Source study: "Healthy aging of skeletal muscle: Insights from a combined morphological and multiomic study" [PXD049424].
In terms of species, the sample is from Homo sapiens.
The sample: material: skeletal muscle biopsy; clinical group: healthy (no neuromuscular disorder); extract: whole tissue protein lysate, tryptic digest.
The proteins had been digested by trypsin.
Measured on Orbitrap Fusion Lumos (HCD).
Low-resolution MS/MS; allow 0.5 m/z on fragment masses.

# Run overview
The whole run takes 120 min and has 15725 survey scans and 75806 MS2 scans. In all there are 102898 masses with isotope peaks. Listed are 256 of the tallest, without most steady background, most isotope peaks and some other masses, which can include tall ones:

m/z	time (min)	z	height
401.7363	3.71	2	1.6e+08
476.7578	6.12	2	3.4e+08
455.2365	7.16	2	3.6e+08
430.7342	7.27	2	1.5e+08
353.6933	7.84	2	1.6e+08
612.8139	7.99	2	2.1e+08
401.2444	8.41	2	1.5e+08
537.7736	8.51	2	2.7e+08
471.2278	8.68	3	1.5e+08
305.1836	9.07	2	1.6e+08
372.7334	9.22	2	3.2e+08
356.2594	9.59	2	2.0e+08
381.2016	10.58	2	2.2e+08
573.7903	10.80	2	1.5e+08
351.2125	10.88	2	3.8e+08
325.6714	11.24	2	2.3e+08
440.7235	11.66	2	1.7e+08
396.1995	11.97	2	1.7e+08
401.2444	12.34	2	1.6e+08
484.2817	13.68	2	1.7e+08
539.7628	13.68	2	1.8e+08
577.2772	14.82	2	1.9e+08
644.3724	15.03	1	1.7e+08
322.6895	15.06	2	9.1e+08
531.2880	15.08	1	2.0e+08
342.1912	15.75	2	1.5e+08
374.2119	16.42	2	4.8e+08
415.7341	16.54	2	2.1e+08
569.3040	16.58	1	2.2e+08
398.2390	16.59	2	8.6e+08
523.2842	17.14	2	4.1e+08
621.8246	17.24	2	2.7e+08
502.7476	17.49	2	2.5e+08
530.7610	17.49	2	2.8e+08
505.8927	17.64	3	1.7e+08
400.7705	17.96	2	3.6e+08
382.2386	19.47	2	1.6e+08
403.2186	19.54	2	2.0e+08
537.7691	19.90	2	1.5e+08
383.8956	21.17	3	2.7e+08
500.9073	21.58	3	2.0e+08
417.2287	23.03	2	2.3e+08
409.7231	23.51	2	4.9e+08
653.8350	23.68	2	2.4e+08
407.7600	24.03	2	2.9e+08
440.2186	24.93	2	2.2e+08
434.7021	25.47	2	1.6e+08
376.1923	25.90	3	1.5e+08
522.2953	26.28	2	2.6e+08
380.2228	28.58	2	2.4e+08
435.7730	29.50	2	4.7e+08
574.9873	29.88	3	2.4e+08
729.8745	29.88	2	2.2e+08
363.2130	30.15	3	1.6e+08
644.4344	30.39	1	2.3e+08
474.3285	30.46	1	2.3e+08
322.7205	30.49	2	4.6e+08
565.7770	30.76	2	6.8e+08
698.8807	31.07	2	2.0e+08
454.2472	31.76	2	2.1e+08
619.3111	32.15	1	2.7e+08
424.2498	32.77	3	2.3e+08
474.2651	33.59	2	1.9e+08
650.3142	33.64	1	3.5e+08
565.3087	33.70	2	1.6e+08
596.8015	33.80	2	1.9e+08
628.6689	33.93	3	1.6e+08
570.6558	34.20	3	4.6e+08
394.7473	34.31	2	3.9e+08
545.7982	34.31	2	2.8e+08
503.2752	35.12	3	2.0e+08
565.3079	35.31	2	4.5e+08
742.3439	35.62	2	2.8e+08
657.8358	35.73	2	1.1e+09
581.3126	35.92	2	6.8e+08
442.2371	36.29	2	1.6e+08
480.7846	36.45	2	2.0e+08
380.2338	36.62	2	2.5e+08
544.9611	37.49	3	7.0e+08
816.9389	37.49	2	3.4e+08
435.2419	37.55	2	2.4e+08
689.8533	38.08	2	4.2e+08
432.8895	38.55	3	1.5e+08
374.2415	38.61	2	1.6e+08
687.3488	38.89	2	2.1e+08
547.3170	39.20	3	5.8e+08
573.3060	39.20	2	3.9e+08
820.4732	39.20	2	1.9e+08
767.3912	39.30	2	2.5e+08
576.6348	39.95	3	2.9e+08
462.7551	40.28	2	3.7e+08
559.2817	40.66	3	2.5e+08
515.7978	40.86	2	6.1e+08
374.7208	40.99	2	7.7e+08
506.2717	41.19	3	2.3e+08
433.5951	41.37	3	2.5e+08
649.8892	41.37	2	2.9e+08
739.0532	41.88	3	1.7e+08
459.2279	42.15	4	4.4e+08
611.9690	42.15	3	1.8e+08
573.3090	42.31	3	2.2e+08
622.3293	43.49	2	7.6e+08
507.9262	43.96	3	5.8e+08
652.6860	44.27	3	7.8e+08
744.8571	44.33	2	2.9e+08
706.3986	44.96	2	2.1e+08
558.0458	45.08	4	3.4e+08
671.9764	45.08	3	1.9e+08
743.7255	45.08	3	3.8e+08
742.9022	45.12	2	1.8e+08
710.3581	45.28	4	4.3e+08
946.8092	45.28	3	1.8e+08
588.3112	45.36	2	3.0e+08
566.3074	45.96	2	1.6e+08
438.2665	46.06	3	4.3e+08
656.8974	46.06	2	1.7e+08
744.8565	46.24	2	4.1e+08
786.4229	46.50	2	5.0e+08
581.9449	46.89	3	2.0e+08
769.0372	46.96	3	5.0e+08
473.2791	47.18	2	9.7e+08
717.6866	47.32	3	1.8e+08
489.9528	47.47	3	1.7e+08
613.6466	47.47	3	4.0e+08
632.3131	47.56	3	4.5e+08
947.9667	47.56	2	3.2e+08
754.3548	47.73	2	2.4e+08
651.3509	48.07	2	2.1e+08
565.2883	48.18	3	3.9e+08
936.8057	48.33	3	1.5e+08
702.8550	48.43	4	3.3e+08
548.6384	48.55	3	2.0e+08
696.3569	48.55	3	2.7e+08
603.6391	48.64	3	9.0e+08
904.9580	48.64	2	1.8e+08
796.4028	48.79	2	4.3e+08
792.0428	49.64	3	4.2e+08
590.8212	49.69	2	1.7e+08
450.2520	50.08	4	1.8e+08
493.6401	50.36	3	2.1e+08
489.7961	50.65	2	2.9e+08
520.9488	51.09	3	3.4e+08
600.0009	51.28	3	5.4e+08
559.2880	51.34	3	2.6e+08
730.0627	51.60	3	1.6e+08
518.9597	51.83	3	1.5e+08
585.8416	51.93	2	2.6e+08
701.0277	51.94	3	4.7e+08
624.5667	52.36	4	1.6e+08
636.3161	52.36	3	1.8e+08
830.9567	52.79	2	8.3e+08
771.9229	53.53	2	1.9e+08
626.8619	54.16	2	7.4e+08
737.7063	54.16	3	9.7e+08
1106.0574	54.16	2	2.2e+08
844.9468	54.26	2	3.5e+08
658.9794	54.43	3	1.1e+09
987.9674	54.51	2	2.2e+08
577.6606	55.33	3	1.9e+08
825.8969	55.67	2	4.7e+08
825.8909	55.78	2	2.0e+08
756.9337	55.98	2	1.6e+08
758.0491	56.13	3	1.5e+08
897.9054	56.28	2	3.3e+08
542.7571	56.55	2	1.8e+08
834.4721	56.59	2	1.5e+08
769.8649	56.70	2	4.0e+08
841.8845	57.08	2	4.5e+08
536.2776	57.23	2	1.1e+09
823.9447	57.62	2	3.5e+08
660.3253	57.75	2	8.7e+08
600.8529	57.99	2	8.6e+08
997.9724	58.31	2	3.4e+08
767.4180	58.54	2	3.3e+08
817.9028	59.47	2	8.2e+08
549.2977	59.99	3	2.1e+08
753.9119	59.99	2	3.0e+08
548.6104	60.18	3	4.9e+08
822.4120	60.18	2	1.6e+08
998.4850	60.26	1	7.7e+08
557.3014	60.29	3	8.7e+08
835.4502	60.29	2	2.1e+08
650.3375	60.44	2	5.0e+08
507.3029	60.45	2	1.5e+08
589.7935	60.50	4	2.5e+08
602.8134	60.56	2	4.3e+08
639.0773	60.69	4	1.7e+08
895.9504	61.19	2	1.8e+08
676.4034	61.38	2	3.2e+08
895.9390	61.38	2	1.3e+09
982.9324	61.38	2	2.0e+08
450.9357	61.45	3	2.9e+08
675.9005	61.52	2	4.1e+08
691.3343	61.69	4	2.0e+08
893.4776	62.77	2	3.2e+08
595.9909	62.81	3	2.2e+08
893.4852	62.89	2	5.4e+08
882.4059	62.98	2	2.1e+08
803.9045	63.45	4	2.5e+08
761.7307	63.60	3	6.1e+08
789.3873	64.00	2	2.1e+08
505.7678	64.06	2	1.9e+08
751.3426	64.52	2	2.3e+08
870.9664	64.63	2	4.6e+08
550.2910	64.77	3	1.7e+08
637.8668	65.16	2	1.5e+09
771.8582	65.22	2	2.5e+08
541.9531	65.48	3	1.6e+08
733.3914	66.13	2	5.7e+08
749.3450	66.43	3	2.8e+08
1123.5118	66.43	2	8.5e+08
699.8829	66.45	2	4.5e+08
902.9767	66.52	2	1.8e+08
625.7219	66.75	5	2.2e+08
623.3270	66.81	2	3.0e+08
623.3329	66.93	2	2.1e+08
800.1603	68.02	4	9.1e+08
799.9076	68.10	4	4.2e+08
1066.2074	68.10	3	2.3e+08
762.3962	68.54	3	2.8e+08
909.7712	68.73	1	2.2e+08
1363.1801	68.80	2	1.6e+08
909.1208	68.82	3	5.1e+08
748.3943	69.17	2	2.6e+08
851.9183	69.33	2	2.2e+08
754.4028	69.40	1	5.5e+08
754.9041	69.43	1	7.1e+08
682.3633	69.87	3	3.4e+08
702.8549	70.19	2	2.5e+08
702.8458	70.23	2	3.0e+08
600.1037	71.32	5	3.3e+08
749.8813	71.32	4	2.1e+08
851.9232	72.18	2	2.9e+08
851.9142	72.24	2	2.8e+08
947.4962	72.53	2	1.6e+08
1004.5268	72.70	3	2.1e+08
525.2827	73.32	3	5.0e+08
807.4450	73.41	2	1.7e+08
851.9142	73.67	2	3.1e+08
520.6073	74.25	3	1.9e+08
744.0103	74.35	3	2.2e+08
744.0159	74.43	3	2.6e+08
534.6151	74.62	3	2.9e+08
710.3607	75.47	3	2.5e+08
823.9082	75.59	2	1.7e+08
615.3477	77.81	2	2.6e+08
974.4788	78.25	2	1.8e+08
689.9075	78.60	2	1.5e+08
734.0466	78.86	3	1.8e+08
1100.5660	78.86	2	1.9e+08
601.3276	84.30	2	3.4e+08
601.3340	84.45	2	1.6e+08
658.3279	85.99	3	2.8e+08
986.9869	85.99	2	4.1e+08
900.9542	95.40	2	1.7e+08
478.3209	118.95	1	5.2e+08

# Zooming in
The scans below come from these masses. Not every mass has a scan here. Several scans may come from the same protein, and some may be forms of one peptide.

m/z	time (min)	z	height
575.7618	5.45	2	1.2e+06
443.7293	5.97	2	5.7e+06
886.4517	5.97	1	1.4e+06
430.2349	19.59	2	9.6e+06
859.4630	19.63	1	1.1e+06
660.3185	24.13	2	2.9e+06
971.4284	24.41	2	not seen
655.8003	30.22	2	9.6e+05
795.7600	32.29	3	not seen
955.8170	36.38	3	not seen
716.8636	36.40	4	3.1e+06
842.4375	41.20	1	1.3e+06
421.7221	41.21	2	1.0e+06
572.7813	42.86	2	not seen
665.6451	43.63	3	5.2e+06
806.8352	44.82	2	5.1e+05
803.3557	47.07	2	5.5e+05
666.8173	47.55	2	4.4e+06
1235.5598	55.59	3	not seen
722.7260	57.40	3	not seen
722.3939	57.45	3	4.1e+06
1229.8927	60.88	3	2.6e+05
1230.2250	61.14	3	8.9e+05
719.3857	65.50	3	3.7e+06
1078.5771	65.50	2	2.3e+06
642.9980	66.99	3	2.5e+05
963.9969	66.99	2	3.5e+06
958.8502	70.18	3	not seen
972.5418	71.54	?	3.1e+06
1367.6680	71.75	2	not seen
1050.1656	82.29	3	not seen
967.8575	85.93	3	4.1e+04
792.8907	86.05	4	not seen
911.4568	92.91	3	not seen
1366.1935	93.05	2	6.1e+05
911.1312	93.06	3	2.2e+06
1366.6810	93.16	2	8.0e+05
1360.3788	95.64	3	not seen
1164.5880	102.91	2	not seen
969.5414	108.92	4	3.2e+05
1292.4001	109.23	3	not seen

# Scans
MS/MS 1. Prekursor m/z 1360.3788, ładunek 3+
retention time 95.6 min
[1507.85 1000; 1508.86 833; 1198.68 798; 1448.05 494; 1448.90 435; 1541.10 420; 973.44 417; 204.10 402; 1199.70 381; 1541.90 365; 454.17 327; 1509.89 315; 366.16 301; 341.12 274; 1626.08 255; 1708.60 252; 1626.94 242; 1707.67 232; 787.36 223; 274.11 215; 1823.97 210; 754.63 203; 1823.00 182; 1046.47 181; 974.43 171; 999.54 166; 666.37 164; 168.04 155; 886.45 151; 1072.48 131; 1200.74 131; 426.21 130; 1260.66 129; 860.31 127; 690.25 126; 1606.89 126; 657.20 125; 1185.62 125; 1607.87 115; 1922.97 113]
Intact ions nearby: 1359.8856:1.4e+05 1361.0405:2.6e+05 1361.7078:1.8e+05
ID: VLPENIYGIGEPC[Carbamidomethyl]ETSDAVLVSEVPLVPAKLEVVDVTK
Conf.: 0.60
Close rivals: none
Peak annotations: y_11 1198.68, y_14 1507.85, y_14++ 754.63, y_15 1606.89, y_17 1823.00, y_27++ 1448.05, y_29++ 1541.10, y_31++ 1626.08, y_32++ 1707.67, b_6 666.37, b_8 886.45, b_9 999.54, b_11 1185.62, b_18++ 973.44, y_11 isotope 1199.70, y_14 isotope 1508.86, y_15 isotope 1607.87, y_17 isotope 1823.97

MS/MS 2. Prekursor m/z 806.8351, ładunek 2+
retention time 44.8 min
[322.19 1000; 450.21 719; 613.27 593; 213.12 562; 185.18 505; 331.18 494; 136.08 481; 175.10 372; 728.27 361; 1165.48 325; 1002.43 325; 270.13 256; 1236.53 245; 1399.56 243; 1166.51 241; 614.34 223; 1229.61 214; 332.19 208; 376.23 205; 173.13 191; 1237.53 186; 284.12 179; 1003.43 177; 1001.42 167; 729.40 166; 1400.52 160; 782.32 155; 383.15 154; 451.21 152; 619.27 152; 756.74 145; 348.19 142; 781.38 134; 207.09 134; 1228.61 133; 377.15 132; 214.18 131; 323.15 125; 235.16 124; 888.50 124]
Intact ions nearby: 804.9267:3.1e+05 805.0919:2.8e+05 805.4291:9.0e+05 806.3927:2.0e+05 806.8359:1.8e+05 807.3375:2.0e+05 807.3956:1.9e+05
ID: unassigned

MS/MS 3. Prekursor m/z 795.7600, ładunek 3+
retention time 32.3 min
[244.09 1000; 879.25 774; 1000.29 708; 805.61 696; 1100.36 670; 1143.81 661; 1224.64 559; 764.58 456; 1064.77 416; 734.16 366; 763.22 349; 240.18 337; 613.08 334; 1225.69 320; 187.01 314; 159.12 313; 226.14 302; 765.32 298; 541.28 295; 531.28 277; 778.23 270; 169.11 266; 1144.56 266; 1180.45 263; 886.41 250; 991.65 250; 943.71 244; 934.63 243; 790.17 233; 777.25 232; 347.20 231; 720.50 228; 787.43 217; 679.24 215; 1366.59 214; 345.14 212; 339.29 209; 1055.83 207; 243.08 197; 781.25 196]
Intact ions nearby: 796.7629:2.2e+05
ID: VSAENQFGISKPLKSEEPVTPK
Conf.: 0.99
Close rivals: none
Peak annotations: y_2 244.09, y_3 345.14, y_5 541.28, y_8 886.41, y_11 1224.64, y_11++ 613.08, y_13++ 720.50, y_14++ 777.25, y_15++ 805.61, y_16++ 879.25, y_18++ 1000.29, y_19++ 1064.77, y_20++ 1100.36, y_20+++ 734.16, y_21++ 1143.81, b_2 187.01, y_2-H2O 226.14, y_7-H2O 781.25, b_2-H2O 169.11, b_3-H2O 240.18, a_2 159.12, y_19-H2O++ or y_19-NH3++ 1055.83, y_11 isotope 1225.69

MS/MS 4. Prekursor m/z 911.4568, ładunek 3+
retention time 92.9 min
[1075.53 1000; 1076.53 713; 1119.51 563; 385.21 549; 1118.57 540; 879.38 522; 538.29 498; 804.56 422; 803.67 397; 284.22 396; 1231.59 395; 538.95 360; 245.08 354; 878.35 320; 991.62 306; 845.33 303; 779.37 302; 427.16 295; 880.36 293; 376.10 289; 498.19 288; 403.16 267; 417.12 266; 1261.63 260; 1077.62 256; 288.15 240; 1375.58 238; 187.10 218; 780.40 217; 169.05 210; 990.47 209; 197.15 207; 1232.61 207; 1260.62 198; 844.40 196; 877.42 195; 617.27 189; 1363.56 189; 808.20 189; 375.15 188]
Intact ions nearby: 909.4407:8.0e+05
ID: DSVTITWEIPTIDGGAPVNN[Deamidated]YIVEK
Conf.: 0.25
Close rivals: DSVTITWEIPTIDGGAPVN[Deamidated]NYIVEK [0.25]; DSVTITWEIPTIDGGAPVNNYIVEK as its M+1 isotope [0.10]
Peak annotations (best match): y_9 1076.53, y_9++ 538.95, y_12 1261.63, y_16++ 844.40, b_4 403.16, b_6 617.27, b_17++ 877.42, b_4-H2O 385.21, b_5-H2O 498.19, y_3 or a_4 375.15, y_9 isotope 1077.62

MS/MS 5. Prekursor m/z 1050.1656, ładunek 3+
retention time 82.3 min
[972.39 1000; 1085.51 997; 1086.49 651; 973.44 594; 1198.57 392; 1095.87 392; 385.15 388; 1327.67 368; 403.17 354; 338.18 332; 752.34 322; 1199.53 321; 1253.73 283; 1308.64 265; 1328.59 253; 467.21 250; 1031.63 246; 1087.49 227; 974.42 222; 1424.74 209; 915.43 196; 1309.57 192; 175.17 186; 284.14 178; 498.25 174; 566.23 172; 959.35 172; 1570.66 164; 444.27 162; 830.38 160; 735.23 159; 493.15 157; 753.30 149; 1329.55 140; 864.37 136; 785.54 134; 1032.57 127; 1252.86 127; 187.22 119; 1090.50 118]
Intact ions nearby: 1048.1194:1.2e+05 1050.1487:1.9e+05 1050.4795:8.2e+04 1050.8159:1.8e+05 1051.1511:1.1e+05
ID: DSVTLQWEKPEC[Trioxidation]DGGKEILGYWVEYR
Conf.: 0.85
Close rivals: none
Peak annotations: y_1 175.17, y_2 338.18, y_3 467.21, y_4 566.23, y_5 752.34, y_6 915.43, y_7 972.39, y_8 1085.51, y_9 1198.57, y_10 1327.67, y_13++ 785.54, y_17++ 1031.63, y_18++ 1095.87, y_20++ 1252.86, b_4 403.17, b_7 830.38, b_8 959.35, b_3-H2O 284.14, b_4-H2O 385.15, b_5-H2O 498.25, y_5 isotope 753.30, y_7 isotope 973.44, y_8 isotope 1086.49, y_9 isotope 1199.53, y_10 isotope 1328.59

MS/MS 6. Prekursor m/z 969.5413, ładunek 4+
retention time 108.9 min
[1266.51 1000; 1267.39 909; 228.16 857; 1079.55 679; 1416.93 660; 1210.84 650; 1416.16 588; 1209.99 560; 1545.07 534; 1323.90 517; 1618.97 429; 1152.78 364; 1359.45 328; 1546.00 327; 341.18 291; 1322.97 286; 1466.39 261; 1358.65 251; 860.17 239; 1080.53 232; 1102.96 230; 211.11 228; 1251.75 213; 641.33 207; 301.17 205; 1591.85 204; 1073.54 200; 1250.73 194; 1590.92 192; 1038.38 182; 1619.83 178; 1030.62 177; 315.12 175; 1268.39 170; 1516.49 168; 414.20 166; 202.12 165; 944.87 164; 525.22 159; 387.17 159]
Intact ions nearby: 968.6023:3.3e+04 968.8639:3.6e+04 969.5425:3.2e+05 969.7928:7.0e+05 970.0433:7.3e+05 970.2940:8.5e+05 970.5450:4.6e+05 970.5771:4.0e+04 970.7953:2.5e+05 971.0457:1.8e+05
ID: VQLSNVFGTVDAILDVEIQDKPDKPTGPIVIEALLK
Conf.: 0.90
Close rivals: none
Peak annotations: y_12 1250.73, y_15 1590.92, y_16++ 860.17, y_19++ 1038.38, y_20++ 1102.96, y_22++ 1209.99, y_23++ 1266.51, y_24++ 1322.97, y_25++ 1358.65, y_26++ 1416.16, b_2 228.16, b_3 341.18, b_6 641.33, b_20++ 1079.55, b_2-NH3 211.11, b_5-NH3 525.22, y_15 isotope 1591.85

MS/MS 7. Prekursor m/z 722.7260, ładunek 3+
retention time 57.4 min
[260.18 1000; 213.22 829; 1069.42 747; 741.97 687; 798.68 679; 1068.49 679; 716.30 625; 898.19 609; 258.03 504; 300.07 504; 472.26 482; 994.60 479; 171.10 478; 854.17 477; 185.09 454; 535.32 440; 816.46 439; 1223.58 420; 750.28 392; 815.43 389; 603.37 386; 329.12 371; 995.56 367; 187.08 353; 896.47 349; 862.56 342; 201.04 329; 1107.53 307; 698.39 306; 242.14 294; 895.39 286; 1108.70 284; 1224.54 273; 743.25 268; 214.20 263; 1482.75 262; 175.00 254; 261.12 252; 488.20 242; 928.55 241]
ID: LGEAAQLSC[Carbamidomethyl]QIVGRPLPDIK as its M+1 isotope
Conf.: 0.40
Close rivals: LGEAAQ[Deamidated]LSC[Carbamidomethyl]QIVGRPLPDIK [0.40]
Peak annotations (best match): y_2 260.18, y_4 472.26, y_8 895.39, y_9 994.60, y_10 1107.53, y_12++ 698.39, y_13 1482.75, y_13++ 741.97, y_14++ 798.68, y_15++ 862.56, y_16++ 898.19, b_2 171.10, b_3 300.07, b_17++ 896.47, y_2-H2O 242.14, prec-H2O+++ 716.30, y_9 isotope 995.56

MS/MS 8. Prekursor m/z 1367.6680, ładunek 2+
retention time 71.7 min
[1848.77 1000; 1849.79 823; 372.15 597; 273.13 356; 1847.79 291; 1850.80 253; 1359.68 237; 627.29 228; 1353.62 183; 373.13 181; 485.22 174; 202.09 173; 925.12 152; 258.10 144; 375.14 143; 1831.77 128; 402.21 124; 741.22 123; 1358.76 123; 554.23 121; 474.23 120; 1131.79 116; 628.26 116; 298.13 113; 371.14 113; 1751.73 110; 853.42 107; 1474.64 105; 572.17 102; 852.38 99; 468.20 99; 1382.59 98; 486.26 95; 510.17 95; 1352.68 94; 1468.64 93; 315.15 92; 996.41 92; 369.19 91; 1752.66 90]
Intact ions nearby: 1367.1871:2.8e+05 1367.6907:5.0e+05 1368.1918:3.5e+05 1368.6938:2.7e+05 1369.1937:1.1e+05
ID: NSAVISWKPPADDGGSWITN[Deamidated]YVVEK
Conf.: 0.70
Close rivals: none
Peak annotations: y_3 375.14, y_4 474.23, y_7 853.42, y_12 1353.62, y_13 1468.64, y_16 1751.73, y_17 1848.77, y_17++ 925.12, b_2 202.09, b_3 273.13, b_4 372.15, b_5 485.22, b_6 572.17, y_2-H2O 258.10, y_17-NH3 1831.77, b_5-NH3 468.20, b_6-H2O 554.23, b_7-NH3 741.22, prec-H2O++ 1358.76, b_4 isotope 373.13, y_16 isotope 1752.66, y_17 isotope 1849.79

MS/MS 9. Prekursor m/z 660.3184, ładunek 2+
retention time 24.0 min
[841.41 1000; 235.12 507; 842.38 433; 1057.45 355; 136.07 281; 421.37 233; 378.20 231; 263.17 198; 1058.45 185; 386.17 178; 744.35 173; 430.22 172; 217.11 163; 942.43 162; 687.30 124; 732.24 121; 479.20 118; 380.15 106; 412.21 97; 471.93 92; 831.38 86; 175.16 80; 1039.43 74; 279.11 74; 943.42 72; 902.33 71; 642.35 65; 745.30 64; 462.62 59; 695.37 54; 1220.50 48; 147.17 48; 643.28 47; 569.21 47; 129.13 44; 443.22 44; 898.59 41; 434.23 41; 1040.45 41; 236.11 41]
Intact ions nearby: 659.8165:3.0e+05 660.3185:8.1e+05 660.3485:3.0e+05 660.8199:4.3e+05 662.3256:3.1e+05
ID: VYDTPGPC[Carbamidomethyl]PSVK
Conf.: 0.99
Close rivals: none
Peak annotations: y_1 147.17, y_4 430.22, y_6 687.30, y_7 744.35, y_8 841.41, y_8++ 421.37, y_9 942.43, y_9++ 471.93, y_10 1057.45, y_11 1220.50, b_2 263.17, b_3 378.20, b_4 479.20, y_1-H2O 129.13, y_9-H2O++ 462.62, y_10-H2O 1039.43, a_2 235.12, y_4-H2O or y_8-H2O++ 412.21, imm(Y) 136.07, y_7 isotope 745.30, y_8 isotope 842.38, y_9 isotope 943.42, y_10 isotope 1058.45

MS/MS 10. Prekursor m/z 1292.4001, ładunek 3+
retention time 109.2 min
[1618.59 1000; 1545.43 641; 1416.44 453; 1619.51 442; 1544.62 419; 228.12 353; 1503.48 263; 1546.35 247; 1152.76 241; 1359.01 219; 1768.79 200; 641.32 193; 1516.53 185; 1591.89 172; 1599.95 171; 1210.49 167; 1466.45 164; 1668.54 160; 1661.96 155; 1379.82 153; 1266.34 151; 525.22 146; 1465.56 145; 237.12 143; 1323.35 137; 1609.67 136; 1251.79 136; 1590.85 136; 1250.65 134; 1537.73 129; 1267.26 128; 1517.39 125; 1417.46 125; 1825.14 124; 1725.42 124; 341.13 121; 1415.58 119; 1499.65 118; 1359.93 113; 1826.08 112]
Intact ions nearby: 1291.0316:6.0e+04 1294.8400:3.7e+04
The same neutral mass as scan 6, at another charge and at about the same time. Recurring here: that scan's b_2, b_3, b_6, y_12, y_15 and y_23++.
ID: VQLSNVFGTVDAILDVEIQDKPDKPTGPIVIEALLK
Conf.: 0.90
Close rivals: none
Peak annotations: y_12 1250.65, y_15 1590.85, y_23++ 1266.34, y_26++ 1415.58, y_27++ 1465.56, y_29++ 1544.62, b_2 228.12, b_3 341.13, b_6 641.32, b_29++ 1545.43, b_5-NH3 525.22

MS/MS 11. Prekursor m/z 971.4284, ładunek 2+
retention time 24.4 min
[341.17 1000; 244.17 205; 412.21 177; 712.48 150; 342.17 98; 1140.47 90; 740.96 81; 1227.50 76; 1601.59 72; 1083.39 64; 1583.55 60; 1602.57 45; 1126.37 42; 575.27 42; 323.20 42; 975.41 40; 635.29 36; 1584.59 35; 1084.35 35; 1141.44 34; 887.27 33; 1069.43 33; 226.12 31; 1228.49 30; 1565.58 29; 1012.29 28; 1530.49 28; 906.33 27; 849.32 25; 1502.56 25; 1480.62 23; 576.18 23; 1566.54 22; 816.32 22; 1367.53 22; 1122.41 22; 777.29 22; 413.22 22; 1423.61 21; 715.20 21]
ID: GSESTGPVTC[Trioxidation]RDEYAPPK
Conf.: 0.90
Close rivals: none
Peak annotations: y_2 244.17, y_3 341.17, y_4 412.21, y_5 575.27, y_8 975.41, y_9 1126.37, y_10 1227.50, y_12 1423.61, y_12++ 712.48, y_13 1480.62, y_13++ 740.96, b_8 715.20, b_9 816.32, b_13 1367.53, b_14 1530.49, b_15 1601.59, y_2-H2O 226.12, y_3-H2O 323.20, b_15-H2O 1583.55, a_14 1502.56, y_4 isotope 413.22, y_10 isotope 1228.49, b_15 isotope 1602.57

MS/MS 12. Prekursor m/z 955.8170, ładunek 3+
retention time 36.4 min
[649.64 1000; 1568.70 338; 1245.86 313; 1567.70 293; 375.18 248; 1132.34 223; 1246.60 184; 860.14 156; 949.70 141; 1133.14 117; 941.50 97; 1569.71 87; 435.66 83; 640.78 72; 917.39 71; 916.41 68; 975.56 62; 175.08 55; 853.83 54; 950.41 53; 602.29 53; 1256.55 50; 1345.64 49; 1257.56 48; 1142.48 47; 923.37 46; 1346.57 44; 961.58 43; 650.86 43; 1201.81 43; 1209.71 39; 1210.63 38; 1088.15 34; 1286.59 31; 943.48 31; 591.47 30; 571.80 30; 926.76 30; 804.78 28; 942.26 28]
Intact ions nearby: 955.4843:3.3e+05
ID: ASEASRPIMAQNPVDAPGRPEVTDVTR as its M+1 isotope
Conf.: 0.85
Close rivals: none
Peak annotations: y_1 175.08, y_3 375.18, y_8 916.41, y_15++ 804.78, y_18++ 961.58, y_21++ 1132.34, b_6 602.29, b_9 943.48, b_11 1142.48, b_11++ 571.80, b_12 1256.55, b_15 1567.70, b_21++ 1088.15, b_24++ 1245.86, b_26++ 1345.64, y_24+++ or b_17-NH3++ 860.14, prec-H2O+++ 949.70, b_12 isotope 1257.56, b_15 isotope 1568.70

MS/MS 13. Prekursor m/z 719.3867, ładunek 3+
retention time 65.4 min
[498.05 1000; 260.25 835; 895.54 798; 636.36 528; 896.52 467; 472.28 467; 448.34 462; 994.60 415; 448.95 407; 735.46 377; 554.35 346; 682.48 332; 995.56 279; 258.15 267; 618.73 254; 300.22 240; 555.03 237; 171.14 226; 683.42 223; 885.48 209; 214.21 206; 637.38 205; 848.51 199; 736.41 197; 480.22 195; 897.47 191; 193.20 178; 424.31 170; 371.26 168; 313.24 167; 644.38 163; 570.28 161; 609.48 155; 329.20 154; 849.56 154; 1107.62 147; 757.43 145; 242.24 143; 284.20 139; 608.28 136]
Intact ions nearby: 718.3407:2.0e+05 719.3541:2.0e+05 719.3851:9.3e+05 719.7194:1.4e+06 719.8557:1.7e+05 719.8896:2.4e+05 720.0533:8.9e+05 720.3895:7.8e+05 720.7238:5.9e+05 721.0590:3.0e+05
ID: LGEAAQLSC[Trioxidation]QIVGRPLPDIK
Conf.: 0.85
Close rivals: none
Peak annotations: y_2 260.25, y_4 472.28, y_6 682.48, y_8 895.54, y_8++ 448.34, y_9 994.60, y_9++ 498.05, y_10 1107.62, y_10++ 554.35, y_11++ 618.73, b_2 171.14, b_3 300.22, b_4 371.26, b_6 570.28, y_2-H2O 242.24, y_11-H2O++ 609.48, b_5-H2O 424.31, y_8 isotope 896.52, y_9 isotope 995.56

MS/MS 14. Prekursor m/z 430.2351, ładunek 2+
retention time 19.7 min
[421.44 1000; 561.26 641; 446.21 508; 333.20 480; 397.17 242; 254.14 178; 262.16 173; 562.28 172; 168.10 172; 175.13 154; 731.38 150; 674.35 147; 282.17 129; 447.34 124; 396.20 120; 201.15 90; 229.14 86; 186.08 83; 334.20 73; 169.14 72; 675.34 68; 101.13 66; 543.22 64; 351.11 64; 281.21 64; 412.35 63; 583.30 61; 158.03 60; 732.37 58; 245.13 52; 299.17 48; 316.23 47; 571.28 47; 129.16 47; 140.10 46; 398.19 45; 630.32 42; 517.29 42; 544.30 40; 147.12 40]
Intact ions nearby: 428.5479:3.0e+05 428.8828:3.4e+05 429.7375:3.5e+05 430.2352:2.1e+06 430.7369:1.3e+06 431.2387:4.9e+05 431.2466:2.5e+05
ID: QGIDLASR
Conf.: 0.99
Close rivals: none
Peak annotations: y_1 175.13, y_2 262.16, y_3 333.20, y_4 446.21, y_5 561.26, y_6 674.35, y_7 731.38, b_2 186.08, b_3 299.17, y_2-NH3 245.13, y_3-NH3 316.23, y_5-H2O 543.22, b_2-H2O 168.10, b_3-NH3 282.17, b_4-H2O 396.20, b_4-NH3 397.17, a_1 101.13, prec-H2O++ 421.44, b_4-NH3 isotope 398.19, y_4 isotope 447.34, y_5 isotope 562.28, y_6 isotope 675.34, y_7 isotope 732.37

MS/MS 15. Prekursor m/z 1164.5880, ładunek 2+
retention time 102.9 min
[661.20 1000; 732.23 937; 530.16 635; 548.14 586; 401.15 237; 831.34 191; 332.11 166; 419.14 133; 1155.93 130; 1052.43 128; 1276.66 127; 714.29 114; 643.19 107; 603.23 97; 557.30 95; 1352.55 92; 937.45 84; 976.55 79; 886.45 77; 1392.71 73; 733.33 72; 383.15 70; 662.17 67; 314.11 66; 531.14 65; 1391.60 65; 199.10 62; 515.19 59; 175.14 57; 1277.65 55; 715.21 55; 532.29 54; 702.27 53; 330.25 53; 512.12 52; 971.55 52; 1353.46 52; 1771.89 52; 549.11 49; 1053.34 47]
ID: [Formyl]-VSWRPPADDGGADILGYILER
Conf.: 0.35
Close rivals: none
Peak annotations: y_1 175.14, y_4 530.16, y_8 976.55, y_12 1276.66, y_13 1391.60, y_17 1771.89, y_17++ 886.45, b_3 401.15, b_4 557.30, b_8 937.45, b_9 1052.43, b_13 1352.55, b_3-H2O 383.15, y_4 isotope 531.14, b_9 isotope 1053.34, y_12 isotope 1277.65, b_13 isotope 1353.46

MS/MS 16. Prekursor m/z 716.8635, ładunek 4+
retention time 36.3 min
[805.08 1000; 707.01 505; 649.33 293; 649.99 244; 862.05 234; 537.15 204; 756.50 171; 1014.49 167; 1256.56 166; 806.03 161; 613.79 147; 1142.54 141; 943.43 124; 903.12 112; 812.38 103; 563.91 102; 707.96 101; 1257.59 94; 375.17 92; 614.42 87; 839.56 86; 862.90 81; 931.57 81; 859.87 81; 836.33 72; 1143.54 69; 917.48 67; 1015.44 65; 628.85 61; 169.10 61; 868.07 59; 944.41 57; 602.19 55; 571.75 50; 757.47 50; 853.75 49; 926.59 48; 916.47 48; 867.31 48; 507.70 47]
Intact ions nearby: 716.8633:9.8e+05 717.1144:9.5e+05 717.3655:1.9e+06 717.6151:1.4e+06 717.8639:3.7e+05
ID: ASEASRPIMAQNPVDAPGRPEVTDVTR
Conf.: 0.99
Close rivals: none
Peak annotations: y_3 375.17, y_8 916.47, y_11++ 613.79, y_12++ 649.33, y_13++ 707.01, y_14++ 756.50, y_15++ 805.08, y_16++ 862.05, y_23+++ 836.33, y_25+++ 903.12, b_6 602.19, b_8 812.38, b_9 943.43, b_10 1014.49, b_10++ 507.70, b_11 1142.54, b_11++ 571.75, b_12 1256.56, b_12++ 628.85, y_15+++ or y_9++ 537.15, b_9 isotope 944.41, b_10 isotope 1015.44, b_11 isotope 1143.54, b_12 isotope 1257.59

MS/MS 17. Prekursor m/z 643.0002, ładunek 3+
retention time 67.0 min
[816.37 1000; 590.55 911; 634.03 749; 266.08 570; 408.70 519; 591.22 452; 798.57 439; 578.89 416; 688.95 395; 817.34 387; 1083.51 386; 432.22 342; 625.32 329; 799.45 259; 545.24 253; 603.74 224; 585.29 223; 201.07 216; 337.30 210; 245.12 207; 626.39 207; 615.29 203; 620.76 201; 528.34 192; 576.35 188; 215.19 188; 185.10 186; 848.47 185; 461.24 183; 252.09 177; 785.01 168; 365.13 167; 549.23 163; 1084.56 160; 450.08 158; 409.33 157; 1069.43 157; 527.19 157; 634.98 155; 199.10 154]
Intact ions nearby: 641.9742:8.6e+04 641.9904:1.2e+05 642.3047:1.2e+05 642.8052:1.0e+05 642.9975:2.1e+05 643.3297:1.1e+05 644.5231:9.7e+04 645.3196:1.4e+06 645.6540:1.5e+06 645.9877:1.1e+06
ID: NSFTIPSPPGIPEEVGTGK
Conf.: 0.90
Close rivals: none
Peak annotations: y_5 461.24, y_8 816.37, y_8++ 408.70, y_11 1083.51, y_12++ 591.22, y_13++ 634.03, b_4 450.08, b_2-NH3 185.10, b_4-H2O 432.22, b_5-H2O 545.24, y_8 isotope 817.34, y_11 isotope 1084.56

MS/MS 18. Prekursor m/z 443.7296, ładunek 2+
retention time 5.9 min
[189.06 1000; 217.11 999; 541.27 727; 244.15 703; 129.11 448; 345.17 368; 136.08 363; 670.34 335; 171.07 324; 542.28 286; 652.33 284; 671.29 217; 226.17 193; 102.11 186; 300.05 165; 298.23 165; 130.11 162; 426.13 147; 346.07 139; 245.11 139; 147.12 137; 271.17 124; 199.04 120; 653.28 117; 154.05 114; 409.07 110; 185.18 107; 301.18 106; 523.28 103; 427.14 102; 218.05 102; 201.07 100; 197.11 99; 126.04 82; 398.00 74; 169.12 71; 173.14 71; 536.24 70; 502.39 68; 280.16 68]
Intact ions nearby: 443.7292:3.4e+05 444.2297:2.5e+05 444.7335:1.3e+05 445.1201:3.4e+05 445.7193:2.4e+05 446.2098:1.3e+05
Compared with scan 3, the neutral mass is about 1498.81 Da lighter. Shared peaks include scan 3's y_2, y_3 and y_5.
ID: SEEPVTPK
Conf.: 0.99
Close rivals: none
Peak annotations: y_1 147.12, y_2 244.15, y_3 345.17, y_5 541.27, y_5++ 271.17, y_6 670.34, b_2 217.11, b_3 346.07, y_1-H2O 129.11, y_2-H2O 226.17, y_5-H2O 523.28, y_6-H2O 652.33, b_2-H2O 199.04, a_2 189.06

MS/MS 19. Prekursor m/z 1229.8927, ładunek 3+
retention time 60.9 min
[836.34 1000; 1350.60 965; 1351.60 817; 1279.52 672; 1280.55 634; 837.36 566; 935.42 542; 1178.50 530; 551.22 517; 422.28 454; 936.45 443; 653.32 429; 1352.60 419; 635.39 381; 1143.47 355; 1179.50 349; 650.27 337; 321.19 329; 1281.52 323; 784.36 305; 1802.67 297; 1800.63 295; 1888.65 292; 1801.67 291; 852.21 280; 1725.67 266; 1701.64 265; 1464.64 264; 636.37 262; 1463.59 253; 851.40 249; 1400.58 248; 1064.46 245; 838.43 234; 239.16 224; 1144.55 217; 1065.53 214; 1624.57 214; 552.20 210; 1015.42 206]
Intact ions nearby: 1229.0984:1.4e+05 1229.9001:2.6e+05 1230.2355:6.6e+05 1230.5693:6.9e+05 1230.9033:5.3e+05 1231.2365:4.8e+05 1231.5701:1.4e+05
ID: THTLTVMTEEQEDEGVYTC[Carbamidomethyl]IATNEVGEVETSSK
Conf.: 0.99
Close rivals: none
Peak annotations: y_3 321.19, y_4 422.28, y_5 551.22, y_6 650.27, y_8 836.34, y_9 935.42, y_10 1064.46, y_11 1178.50, y_12 1279.52, y_13 1350.60, y_14 1463.59, y_31++ 1725.67, b_2 239.16, b_6 653.32, b_7 784.36, b_10 1143.47, b_12 1400.58, b_15 1701.64, b_15++ 851.40, b_16 1800.63, b_6-H2O 635.39, b_29-H2O++ 1624.57, y_5 isotope 552.20, y_8 isotope 837.36, y_11 isotope 1179.50, y_12 isotope 1280.55, y_13 isotope 1351.60, y_14 isotope 1464.64, b_16 isotope 1801.67

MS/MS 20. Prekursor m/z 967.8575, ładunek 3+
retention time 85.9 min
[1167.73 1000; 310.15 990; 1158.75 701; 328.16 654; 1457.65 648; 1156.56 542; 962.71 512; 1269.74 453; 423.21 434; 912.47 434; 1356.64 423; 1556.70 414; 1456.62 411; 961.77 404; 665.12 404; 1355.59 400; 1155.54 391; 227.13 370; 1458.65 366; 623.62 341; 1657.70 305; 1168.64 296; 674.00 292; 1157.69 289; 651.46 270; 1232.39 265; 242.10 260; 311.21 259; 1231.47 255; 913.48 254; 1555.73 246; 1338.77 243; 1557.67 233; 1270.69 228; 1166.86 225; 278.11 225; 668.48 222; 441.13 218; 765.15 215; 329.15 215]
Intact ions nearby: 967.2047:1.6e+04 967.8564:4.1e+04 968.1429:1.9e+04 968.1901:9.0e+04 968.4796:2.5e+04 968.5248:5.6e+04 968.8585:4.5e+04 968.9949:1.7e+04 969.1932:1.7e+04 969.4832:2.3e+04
ID: [Formyl]-VVTLKPTVLEHTVTSLNEGEQYLFR
Conf.: 0.40
Close rivals: none
Peak annotations: y_7 912.47, y_9 1155.54, y_11 1355.59, y_12 1456.62, y_13 1555.73, y_20++ 1166.86, y_21++ 1231.47, b_2 227.13, b_3 328.16, b_4 441.13, b_11++ 623.62, b_12++ 674.00, b_3-H2O 310.15, b_4-H2O 423.21, b_14-H2O++ 765.15, y_7 isotope 913.48, y_11 isotope 1356.64

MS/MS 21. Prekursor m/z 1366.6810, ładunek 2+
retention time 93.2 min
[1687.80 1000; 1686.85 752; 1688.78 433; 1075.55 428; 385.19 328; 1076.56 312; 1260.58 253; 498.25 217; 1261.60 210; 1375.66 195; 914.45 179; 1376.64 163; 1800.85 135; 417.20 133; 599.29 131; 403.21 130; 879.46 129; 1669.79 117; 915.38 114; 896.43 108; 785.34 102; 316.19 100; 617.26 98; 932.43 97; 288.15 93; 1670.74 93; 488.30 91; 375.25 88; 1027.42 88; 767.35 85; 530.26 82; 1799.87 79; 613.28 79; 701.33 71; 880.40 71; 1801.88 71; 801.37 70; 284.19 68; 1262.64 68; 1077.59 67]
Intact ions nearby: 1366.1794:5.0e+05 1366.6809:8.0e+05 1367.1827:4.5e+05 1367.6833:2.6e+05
ID: DSVTITWEIPTIDGGAPVNN[Deamidated]YIVEK
Conf.: 0.25
Close rivals: DSVTITWEIPTIDGGAPVN[Deamidated]NYIVEK [0.25]; DSVTITWEIPTIDGGAPVNNYIVEK as its M+1 isotope [0.05]
Peak annotations (best match): y_3 375.25, y_4 488.30, y_7 880.40, y_9 1076.56, y_12 1261.60, y_13 1376.64, y_16 1687.80, y_17 1800.85, b_4 403.21, b_6 617.26, b_8 932.43, y_16-H2O 1669.79, b_3-H2O 284.19, b_4-H2O 385.19, b_5-H2O 498.25, b_6-H2O 599.29, b_7-H2O 785.34, b_8-H2O 914.45, b_9-H2O 1027.42, b_8-H2O isotope 915.38, y_9 isotope 1077.59, y_12 isotope 1262.64, y_16-H2O isotope 1670.74, y_16 isotope 1688.78, y_17 isotope 1801.88

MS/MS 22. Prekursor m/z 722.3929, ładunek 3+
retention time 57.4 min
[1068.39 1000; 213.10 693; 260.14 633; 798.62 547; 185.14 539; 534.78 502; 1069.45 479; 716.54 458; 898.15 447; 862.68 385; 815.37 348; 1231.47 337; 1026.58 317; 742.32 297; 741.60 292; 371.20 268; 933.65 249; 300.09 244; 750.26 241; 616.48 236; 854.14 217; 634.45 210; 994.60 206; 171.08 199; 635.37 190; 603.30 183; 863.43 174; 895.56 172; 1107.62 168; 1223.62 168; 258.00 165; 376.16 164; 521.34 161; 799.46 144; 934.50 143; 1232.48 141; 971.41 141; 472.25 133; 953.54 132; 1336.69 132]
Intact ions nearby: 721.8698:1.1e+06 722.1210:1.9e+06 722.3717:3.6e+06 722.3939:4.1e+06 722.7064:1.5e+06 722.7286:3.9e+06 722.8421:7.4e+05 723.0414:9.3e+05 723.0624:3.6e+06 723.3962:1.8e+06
Compared with scan 13, this peptide measures about 9.02 Da heavier. The peaks in common include that scan's b_2, b_3, b_4, y_2, y_4, y_8, y_9 and y_10.
ID: LGEAAQLSC[Carbamidomethyl]QIVGRPLPDIK
Conf.: 0.90
Close rivals: none
Peak annotations: y_2 260.14, y_4 472.25, y_8 895.56, y_9 994.60, y_10 1107.62, y_14++ 798.62, y_15++ 862.68, y_16++ 898.15, y_17++ 933.65, y_19++ 1026.58, b_2 171.08, b_3 300.09, b_4 371.20, b_18++ 953.54, b_14++ or y_13++ 742.32, prec-H2O+++ 716.54

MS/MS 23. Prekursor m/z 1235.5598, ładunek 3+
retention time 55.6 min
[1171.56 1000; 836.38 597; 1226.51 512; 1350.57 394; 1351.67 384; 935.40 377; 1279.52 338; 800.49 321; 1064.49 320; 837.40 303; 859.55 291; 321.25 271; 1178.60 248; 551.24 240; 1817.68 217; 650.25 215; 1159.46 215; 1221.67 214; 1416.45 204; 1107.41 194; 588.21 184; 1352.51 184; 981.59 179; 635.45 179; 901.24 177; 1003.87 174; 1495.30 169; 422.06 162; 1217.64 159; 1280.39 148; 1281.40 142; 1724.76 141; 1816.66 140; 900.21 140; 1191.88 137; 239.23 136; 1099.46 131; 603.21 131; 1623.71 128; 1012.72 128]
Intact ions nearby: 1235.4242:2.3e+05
ID: THTLTVM[Oxidation]TEEQEDEGVYTC[Carbamidomethyl]IATNEVGEVETSSK as its M+1 isotope
Conf.: 0.99
Close rivals: none
Peak annotations: y_3 321.25, y_4 422.06, y_5 551.24, y_6 650.25, y_8 836.38, y_9 935.40, y_10 1064.49, y_11 1178.60, y_12 1279.52, y_13 1350.57, y_15 1623.71, y_16 1724.76, b_7 800.49, b_8 901.24, b_10 1159.46, b_12 1416.45, b_15++ 859.55, b_16 1816.66, b_17-H2O++ 981.59, y_8 isotope 837.40, y_12 isotope 1280.39, y_13 isotope 1351.67

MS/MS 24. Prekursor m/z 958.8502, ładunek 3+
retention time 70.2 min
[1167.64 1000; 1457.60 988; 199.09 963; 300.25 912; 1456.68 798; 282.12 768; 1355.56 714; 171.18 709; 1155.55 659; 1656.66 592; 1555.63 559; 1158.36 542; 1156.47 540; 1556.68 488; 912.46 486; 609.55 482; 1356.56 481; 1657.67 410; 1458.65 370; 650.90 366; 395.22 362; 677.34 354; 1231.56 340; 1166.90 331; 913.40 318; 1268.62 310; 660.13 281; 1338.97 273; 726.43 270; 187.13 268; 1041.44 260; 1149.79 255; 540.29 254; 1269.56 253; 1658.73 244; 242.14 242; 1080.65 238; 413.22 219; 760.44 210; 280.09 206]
ID: VVTLKPTVLEHTVTSLN[Deamidated]EGEQYLFR
Conf.: 0.50
Close rivals: VVTLKPTVLEHTVTSLNEGEQYLFR as its M+1 isotope [0.20]
Peak annotations (best match): y_5 726.43, y_7 912.46, y_8 1041.44, y_9 1156.47, y_10 1269.56, y_11 1356.56, y_12 1457.60, y_20++ 1167.64, y_21++ 1231.56, y_23++ 1338.97, b_2 199.09, b_4 413.22, b_10 1080.65, b_11++ 609.55, b_12++ 660.13, b_14++ 760.44, b_3-H2O 282.12, b_4-H2O 395.22, b_12-H2O++ 650.90, a_2 171.18, y_7 isotope 913.40, y_12 isotope 1458.65

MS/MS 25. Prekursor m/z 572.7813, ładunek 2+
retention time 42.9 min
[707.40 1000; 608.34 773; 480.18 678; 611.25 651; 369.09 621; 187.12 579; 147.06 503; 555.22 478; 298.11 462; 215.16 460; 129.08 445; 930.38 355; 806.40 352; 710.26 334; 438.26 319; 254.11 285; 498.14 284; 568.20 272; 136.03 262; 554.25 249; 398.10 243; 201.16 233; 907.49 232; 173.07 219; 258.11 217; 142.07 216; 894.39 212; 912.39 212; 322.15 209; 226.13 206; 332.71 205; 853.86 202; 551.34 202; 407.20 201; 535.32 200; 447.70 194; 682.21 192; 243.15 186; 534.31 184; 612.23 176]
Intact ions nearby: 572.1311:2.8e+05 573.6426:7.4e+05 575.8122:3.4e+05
ID: LTGYVLEAC[Trioxidation]K
Conf.: 0.90
Close rivals: none
Peak annotations: y_1 147.06, y_2 298.11, y_3 369.09, y_4 498.14, y_5 611.25, y_6 710.26, y_8 930.38, b_2 215.16, b_5 534.31, y_1-H2O 129.08, y_4-H2O 480.18, y_8-H2O 912.39, b_3-H2O 254.11, a_2 187.12, a_4 407.20, imm(Y) 136.03, y_5 isotope 612.23

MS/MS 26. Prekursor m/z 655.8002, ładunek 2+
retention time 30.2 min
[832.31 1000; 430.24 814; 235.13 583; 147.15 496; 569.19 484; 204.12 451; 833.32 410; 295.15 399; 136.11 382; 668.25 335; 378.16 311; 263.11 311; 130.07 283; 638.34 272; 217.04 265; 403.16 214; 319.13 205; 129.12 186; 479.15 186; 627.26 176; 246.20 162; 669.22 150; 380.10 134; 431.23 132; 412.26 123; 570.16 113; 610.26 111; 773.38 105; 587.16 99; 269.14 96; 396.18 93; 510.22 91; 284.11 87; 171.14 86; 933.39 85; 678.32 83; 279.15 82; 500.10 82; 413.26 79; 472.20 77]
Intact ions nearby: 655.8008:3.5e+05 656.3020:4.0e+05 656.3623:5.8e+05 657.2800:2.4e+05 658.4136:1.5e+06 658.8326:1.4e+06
Against scan 9, this peptide measures about 9.04 Da lighter. The peaks in common include scan 9's b_2, b_3, b_4, y_1 and y_4. Shifted by that mass: scan 9's y_6 to 678.32, y_8 to 832.31, y_9 to 933.39.
ID: VYDTPGPC[Trioxidation]PSVK
Conf.: 0.85
Close rivals: none
Peak annotations: y_1 147.15, y_2 246.20, y_4 430.24, y_6 678.32, y_8 832.31, y_9 933.39, b_2 263.11, b_3 378.16, b_4 479.15, y_1-H2O 129.12, y_1-NH3 130.07, y_4-H2O 412.26, a_2 235.13, imm(Y) 136.11, y_4 isotope 431.23, y_8 isotope 833.32

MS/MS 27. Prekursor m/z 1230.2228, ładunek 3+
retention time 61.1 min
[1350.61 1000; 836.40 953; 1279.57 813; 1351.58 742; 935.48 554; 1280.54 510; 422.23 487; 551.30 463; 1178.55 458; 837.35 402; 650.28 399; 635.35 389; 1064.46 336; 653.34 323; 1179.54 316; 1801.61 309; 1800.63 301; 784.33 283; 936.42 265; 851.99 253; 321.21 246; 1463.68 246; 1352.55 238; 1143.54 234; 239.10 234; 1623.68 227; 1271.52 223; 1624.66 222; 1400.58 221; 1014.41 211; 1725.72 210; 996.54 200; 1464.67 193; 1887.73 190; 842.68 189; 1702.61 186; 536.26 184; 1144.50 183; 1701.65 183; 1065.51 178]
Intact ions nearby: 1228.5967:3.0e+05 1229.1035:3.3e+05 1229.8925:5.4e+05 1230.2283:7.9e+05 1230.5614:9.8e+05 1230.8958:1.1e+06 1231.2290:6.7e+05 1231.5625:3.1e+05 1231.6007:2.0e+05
ID: THTLTVMTEEQEDEGVYTC[Carbamidomethyl]IATNEVGEVETSSK as its M+1 isotope
Conf.: 0.85
Close rivals: none
Peak annotations: y_3 321.21, y_4 422.23, y_5 551.30, y_6 650.28, y_8 836.40, y_9 935.48, y_10 1064.46, y_11 1178.55, y_12 1279.57, y_13 1350.61, y_14 1463.68, y_15 1623.68, y_17 1887.73, y_31++ 1725.72, b_2 239.10, b_6 653.34, b_7 784.33, b_9 1014.41, b_10 1143.54, b_11 1271.52, b_12 1400.58, b_15 1701.65, b_5-H2O 536.26, b_6-H2O 635.35, b_9-H2O 996.54, y_8 isotope 837.35, y_9 isotope 936.42, y_10 isotope 1065.51, y_11 isotope 1179.54, y_12 isotope 1280.54, y_13 isotope 1351.58, y_14 isotope 1464.67, y_15 isotope 1624.66, b_15 isotope 1702.61

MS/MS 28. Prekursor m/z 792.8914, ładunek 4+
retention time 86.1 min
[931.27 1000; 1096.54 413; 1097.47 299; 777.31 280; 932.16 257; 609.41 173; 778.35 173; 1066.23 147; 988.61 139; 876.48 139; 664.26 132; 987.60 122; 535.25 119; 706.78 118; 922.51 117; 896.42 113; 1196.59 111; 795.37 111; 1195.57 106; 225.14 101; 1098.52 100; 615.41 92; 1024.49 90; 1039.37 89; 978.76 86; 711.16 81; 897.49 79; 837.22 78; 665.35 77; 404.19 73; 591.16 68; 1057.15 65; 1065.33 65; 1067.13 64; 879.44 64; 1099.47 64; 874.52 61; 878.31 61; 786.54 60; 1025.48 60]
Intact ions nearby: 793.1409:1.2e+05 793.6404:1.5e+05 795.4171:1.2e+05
ID: HSISLAWTKPMYDGGTDIVGYVLEMQEK
Conf.: 0.99
Close rivals: none
Peak annotations: y_3 404.19, y_4 535.25, y_5 664.26, y_6 777.31, y_7 876.48, y_8 1039.37, y_9 1096.54, y_10 1195.57, b_2 225.14, b_6 609.41, b_7 795.37, b_8 896.42, b_17++ 931.27, b_18++ 987.60, b_22++ 1196.59, b_9 or y_18++ 1024.49, y_6 isotope 778.35, b_8 isotope 897.49, y_9 isotope 1097.47

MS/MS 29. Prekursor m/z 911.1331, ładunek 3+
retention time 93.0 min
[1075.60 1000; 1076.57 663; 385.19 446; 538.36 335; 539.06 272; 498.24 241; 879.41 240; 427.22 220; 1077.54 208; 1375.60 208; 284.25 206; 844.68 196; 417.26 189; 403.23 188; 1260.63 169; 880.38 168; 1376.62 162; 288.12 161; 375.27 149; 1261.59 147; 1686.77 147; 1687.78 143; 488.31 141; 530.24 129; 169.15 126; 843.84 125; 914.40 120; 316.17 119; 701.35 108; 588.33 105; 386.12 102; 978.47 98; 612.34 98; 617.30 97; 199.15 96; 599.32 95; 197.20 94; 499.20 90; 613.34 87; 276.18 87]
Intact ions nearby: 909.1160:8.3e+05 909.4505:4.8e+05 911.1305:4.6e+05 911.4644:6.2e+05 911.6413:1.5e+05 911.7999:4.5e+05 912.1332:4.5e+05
ID: DSVTITWEIPTIDGGAPVNNYIVEK
Conf.: 0.90
Close rivals: none
Peak annotations: y_2 276.18, y_3 375.27, y_4 488.31, y_7 879.41, y_8 978.47, y_9 1075.60, y_9++ 538.36, y_12 1260.63, y_13 1375.60, y_16 1686.77, y_16++ 843.84, b_4 403.23, b_6 617.30, b_4-H2O 385.19, b_5-H2O 498.24, b_6-H2O 599.32, b_8-H2O 914.40, b_4-H2O isotope 386.12, b_5-H2O isotope 499.20, y_7 isotope 880.38, y_9 isotope 1076.57, y_12 isotope 1261.59, y_13 isotope 1376.62, y_16 isotope 1687.78

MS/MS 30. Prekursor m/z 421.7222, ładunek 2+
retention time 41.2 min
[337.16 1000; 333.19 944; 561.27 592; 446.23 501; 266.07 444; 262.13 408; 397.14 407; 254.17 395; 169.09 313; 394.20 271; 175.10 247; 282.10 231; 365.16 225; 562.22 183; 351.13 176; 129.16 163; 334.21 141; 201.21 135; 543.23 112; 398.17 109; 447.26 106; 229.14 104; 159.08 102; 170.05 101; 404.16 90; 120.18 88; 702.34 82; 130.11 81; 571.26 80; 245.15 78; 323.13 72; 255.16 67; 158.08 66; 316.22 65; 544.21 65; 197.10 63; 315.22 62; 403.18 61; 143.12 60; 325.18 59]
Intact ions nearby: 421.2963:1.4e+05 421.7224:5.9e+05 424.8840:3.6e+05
Compared with scan 14, this peptide measures about 17.03 Da lighter. The peaks in common include scan 14's y_1, y_2, y_3, y_4 and y_5. Moved by the same mass: scan 14's b_2 to 169.09, b_3 to 282.10.
ID: [Gln->pyro-Glu]-QGIDLASR
Conf.: 0.99
Close rivals: none
Peak annotations: y_1 175.10, y_2 262.13, y_3 333.19, y_4 446.23, y_5 561.27, b_2 169.09, b_3 282.10, b_4 397.14, y_1-NH3 158.08, y_2-NH3 245.15, y_3-H2O 315.22, y_3-NH3 316.22, y_5-H2O 543.23, a_3 254.17, b_4 isotope 398.17, y_4 isotope 447.26, y_5 isotope 562.22

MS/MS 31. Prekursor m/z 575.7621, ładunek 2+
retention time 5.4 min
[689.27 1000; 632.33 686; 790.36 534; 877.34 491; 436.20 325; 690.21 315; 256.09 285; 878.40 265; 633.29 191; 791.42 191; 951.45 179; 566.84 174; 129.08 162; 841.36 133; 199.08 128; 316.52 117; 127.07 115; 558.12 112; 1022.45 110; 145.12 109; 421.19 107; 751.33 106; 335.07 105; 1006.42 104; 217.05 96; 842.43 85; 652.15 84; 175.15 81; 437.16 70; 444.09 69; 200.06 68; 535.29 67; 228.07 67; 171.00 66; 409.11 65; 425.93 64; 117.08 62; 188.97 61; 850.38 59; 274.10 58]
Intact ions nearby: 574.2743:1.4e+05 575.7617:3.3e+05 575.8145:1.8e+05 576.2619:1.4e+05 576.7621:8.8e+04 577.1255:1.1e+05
Compared with scan 11, the neutral mass is about 791.33 Da lighter. Shifted by that mass, divided by the ion's charge: scan 11's y_9 to 335.07 (y_2 here), y_10 to 436.20 (y_3 here), y_12 to 632.33 (y_5 here), y_12++ to 316.52 (y_5++ here), y_13 to 689.27 (y_6 here).
ID: GSESTGPVTC[Carbamidomethyl]R
Conf.: 0.99
Close rivals: none
Peak annotations: y_1 175.15, y_2 335.07, y_3 436.20, y_4 535.29, y_5 632.33, y_5++ 316.52, y_6 689.27, y_7 790.36, y_8 877.34, y_9 1006.42, b_2 145.12, b_3 274.10, b_2-H2O 127.07, b_3-H2O 256.09, b_5-H2O 444.09, a_2 117.08, prec-H2O++ 566.84, y_3 isotope 437.16, y_5 isotope 633.29, y_6 isotope 690.21, y_7 isotope 791.42, y_8 isotope 878.40

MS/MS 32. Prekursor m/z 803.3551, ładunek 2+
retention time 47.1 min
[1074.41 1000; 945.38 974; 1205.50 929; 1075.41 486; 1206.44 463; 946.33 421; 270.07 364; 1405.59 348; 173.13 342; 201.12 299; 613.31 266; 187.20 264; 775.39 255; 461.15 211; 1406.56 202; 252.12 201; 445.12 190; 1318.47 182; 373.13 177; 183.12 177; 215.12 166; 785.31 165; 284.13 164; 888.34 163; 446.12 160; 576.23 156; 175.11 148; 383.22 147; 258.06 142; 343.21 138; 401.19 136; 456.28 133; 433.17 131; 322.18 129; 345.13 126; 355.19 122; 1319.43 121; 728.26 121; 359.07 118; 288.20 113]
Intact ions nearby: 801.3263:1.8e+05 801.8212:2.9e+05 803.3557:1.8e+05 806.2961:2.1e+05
ID: VTSLMEGC[Carbamidomethyl]DYQFR
Conf.: 0.99
Close rivals: none
Peak annotations: y_1 175.11, y_2 322.18, y_4 613.31, y_5 728.26, y_6 888.34, y_7 945.38, y_8 1074.41, y_9 1205.50, y_10 1318.47, y_11 1405.59, b_2 201.12, b_3 288.20, b_4 401.19, y_3-NH3 433.17, b_2-H2O 183.12, b_3-H2O 270.07, b_4-H2O 383.22, a_2 173.13, y_7 isotope 946.33, y_8 isotope 1075.41, y_9 isotope 1206.44, y_10 isotope 1319.43, y_11 isotope 1406.56

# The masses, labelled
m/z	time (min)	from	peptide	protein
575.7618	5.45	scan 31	GSESTGPVTC[Carbamidomethyl]R	TTN
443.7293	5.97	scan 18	SEEPVTPK	TTN
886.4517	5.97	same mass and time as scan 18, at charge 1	SEEPVTPK	TTN
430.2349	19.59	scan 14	QGIDLASR	TTN
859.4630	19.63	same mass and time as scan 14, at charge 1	QGIDLASR	TTN
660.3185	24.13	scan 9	VYDTPGPC[Carbamidomethyl]PSVK	TTN
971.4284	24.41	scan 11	GSESTGPVTC[Trioxidation]RDEYAPPK	TTN
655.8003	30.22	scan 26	VYDTPGPC[Trioxidation]PSVK	TTN
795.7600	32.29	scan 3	VSAENQFGISKPLKSEEPVTPK	TTN
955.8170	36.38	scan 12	ASEASRPIMAQNPVDAPGRPEVTDVTR as its M+1 isotope	TTN
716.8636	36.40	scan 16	ASEASRPIMAQNPVDAPGRPEVTDVTR	TTN
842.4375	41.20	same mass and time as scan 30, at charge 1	[Gln->pyro-Glu]-QGIDLASR	TTN
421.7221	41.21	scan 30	[Gln->pyro-Glu]-QGIDLASR	TTN
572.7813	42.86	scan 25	LTGYVLEAC[Trioxidation]K	TTN
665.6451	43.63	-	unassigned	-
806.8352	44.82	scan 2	unassigned	-
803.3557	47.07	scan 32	VTSLMEGC[Carbamidomethyl]DYQFR	TTN
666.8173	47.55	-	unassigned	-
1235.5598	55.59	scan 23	THTLTVM[Oxidation]TEEQEDEGVYTC[Carbamidomethyl]IATNEVGEVETSSK as its M+1 isotope	TTN
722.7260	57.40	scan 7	LGEAAQLSC[Carbamidomethyl]QIVGRPLPDIK as its M+1 isotope (only a guess)	TTN, if the peptide is right
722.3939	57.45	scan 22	LGEAAQLSC[Carbamidomethyl]QIVGRPLPDIK	TTN
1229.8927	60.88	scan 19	THTLTVMTEEQEDEGVYTC[Carbamidomethyl]IATNEVGEVETSSK	TTN
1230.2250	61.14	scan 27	THTLTVMTEEQEDEGVYTC[Carbamidomethyl]IATNEVGEVETSSK as its M+1 isotope	TTN
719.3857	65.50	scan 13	LGEAAQLSC[Trioxidation]QIVGRPLPDIK	TTN
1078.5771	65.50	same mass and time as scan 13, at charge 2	LGEAAQLSC[Trioxidation]QIVGRPLPDIK	TTN
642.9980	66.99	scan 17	NSFTIPSPPGIPEEVGTGK	TTN
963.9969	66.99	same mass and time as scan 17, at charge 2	NSFTIPSPPGIPEEVGTGK	TTN
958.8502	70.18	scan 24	VVTLKPTVLEHTVTSLN[Deamidated]EGEQYLFR (uncertain)	TTN, if the peptide is right
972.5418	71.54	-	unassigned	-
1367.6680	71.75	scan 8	NSAVISWKPPADDGGSWITN[Deamidated]YVVEK (uncertain)	TTN, if the peptide is right
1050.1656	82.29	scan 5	DSVTLQWEKPEC[Trioxidation]DGGKEILGYWVEYR	TTN
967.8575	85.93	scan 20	[Formyl]-VVTLKPTVLEHTVTSLNEGEQYLFR (only a guess)	TTN, if the peptide is right
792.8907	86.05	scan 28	HSISLAWTKPMYDGGTDIVGYVLEMQEK	TTN
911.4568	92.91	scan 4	DSVTITWEIPTIDGGAPVNN[Deamidated]YIVEK (only a guess)	TTN, if the peptide is right
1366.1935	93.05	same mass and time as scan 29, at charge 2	DSVTITWEIPTIDGGAPVNNYIVEK	TTN
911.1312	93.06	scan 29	DSVTITWEIPTIDGGAPVNNYIVEK	TTN
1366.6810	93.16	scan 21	DSVTITWEIPTIDGGAPVNN[Deamidated]YIVEK (only a guess)	TTN, if the peptide is right
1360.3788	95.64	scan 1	VLPENIYGIGEPC[Carbamidomethyl]ETSDAVLVSEVPLVPAKLEVVDVTK (uncertain)	TTN, if the peptide is right
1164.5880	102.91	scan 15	[Formyl]-VSWRPPADDGGADILGYILER (only a guess)	TTN, if the peptide is right
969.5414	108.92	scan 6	VQLSNVFGTVDAILDVEIQDKPDKPTGPIVIEALLK	TTN
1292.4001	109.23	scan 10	VQLSNVFGTVDAILDVEIQDKPDKPTGPIVIEALLK	TTN

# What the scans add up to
- Scans 3, 5, 6, 9, 10, 11, 12, 13, 14, 16, 17, 18, 19, 22, 23, 25, 26, 27, 28, 29, 30, 31 and 32: 16 peptides of Titin (TTN, Q8WZ42). These scans cover residues 29853-29879, 29955-29972, 30162-30180, 30229-30241, 30283-30310, 30410-30417, 30461-30472, 30479-30503, 30593-30602, 31229-31250, 31372-31397, 31473-31492, 31514-31546 and 31629-31664 of its 34350 residues. Scans 1, 4, 7, 8, 15, 20, 21 and 24 may belong here too.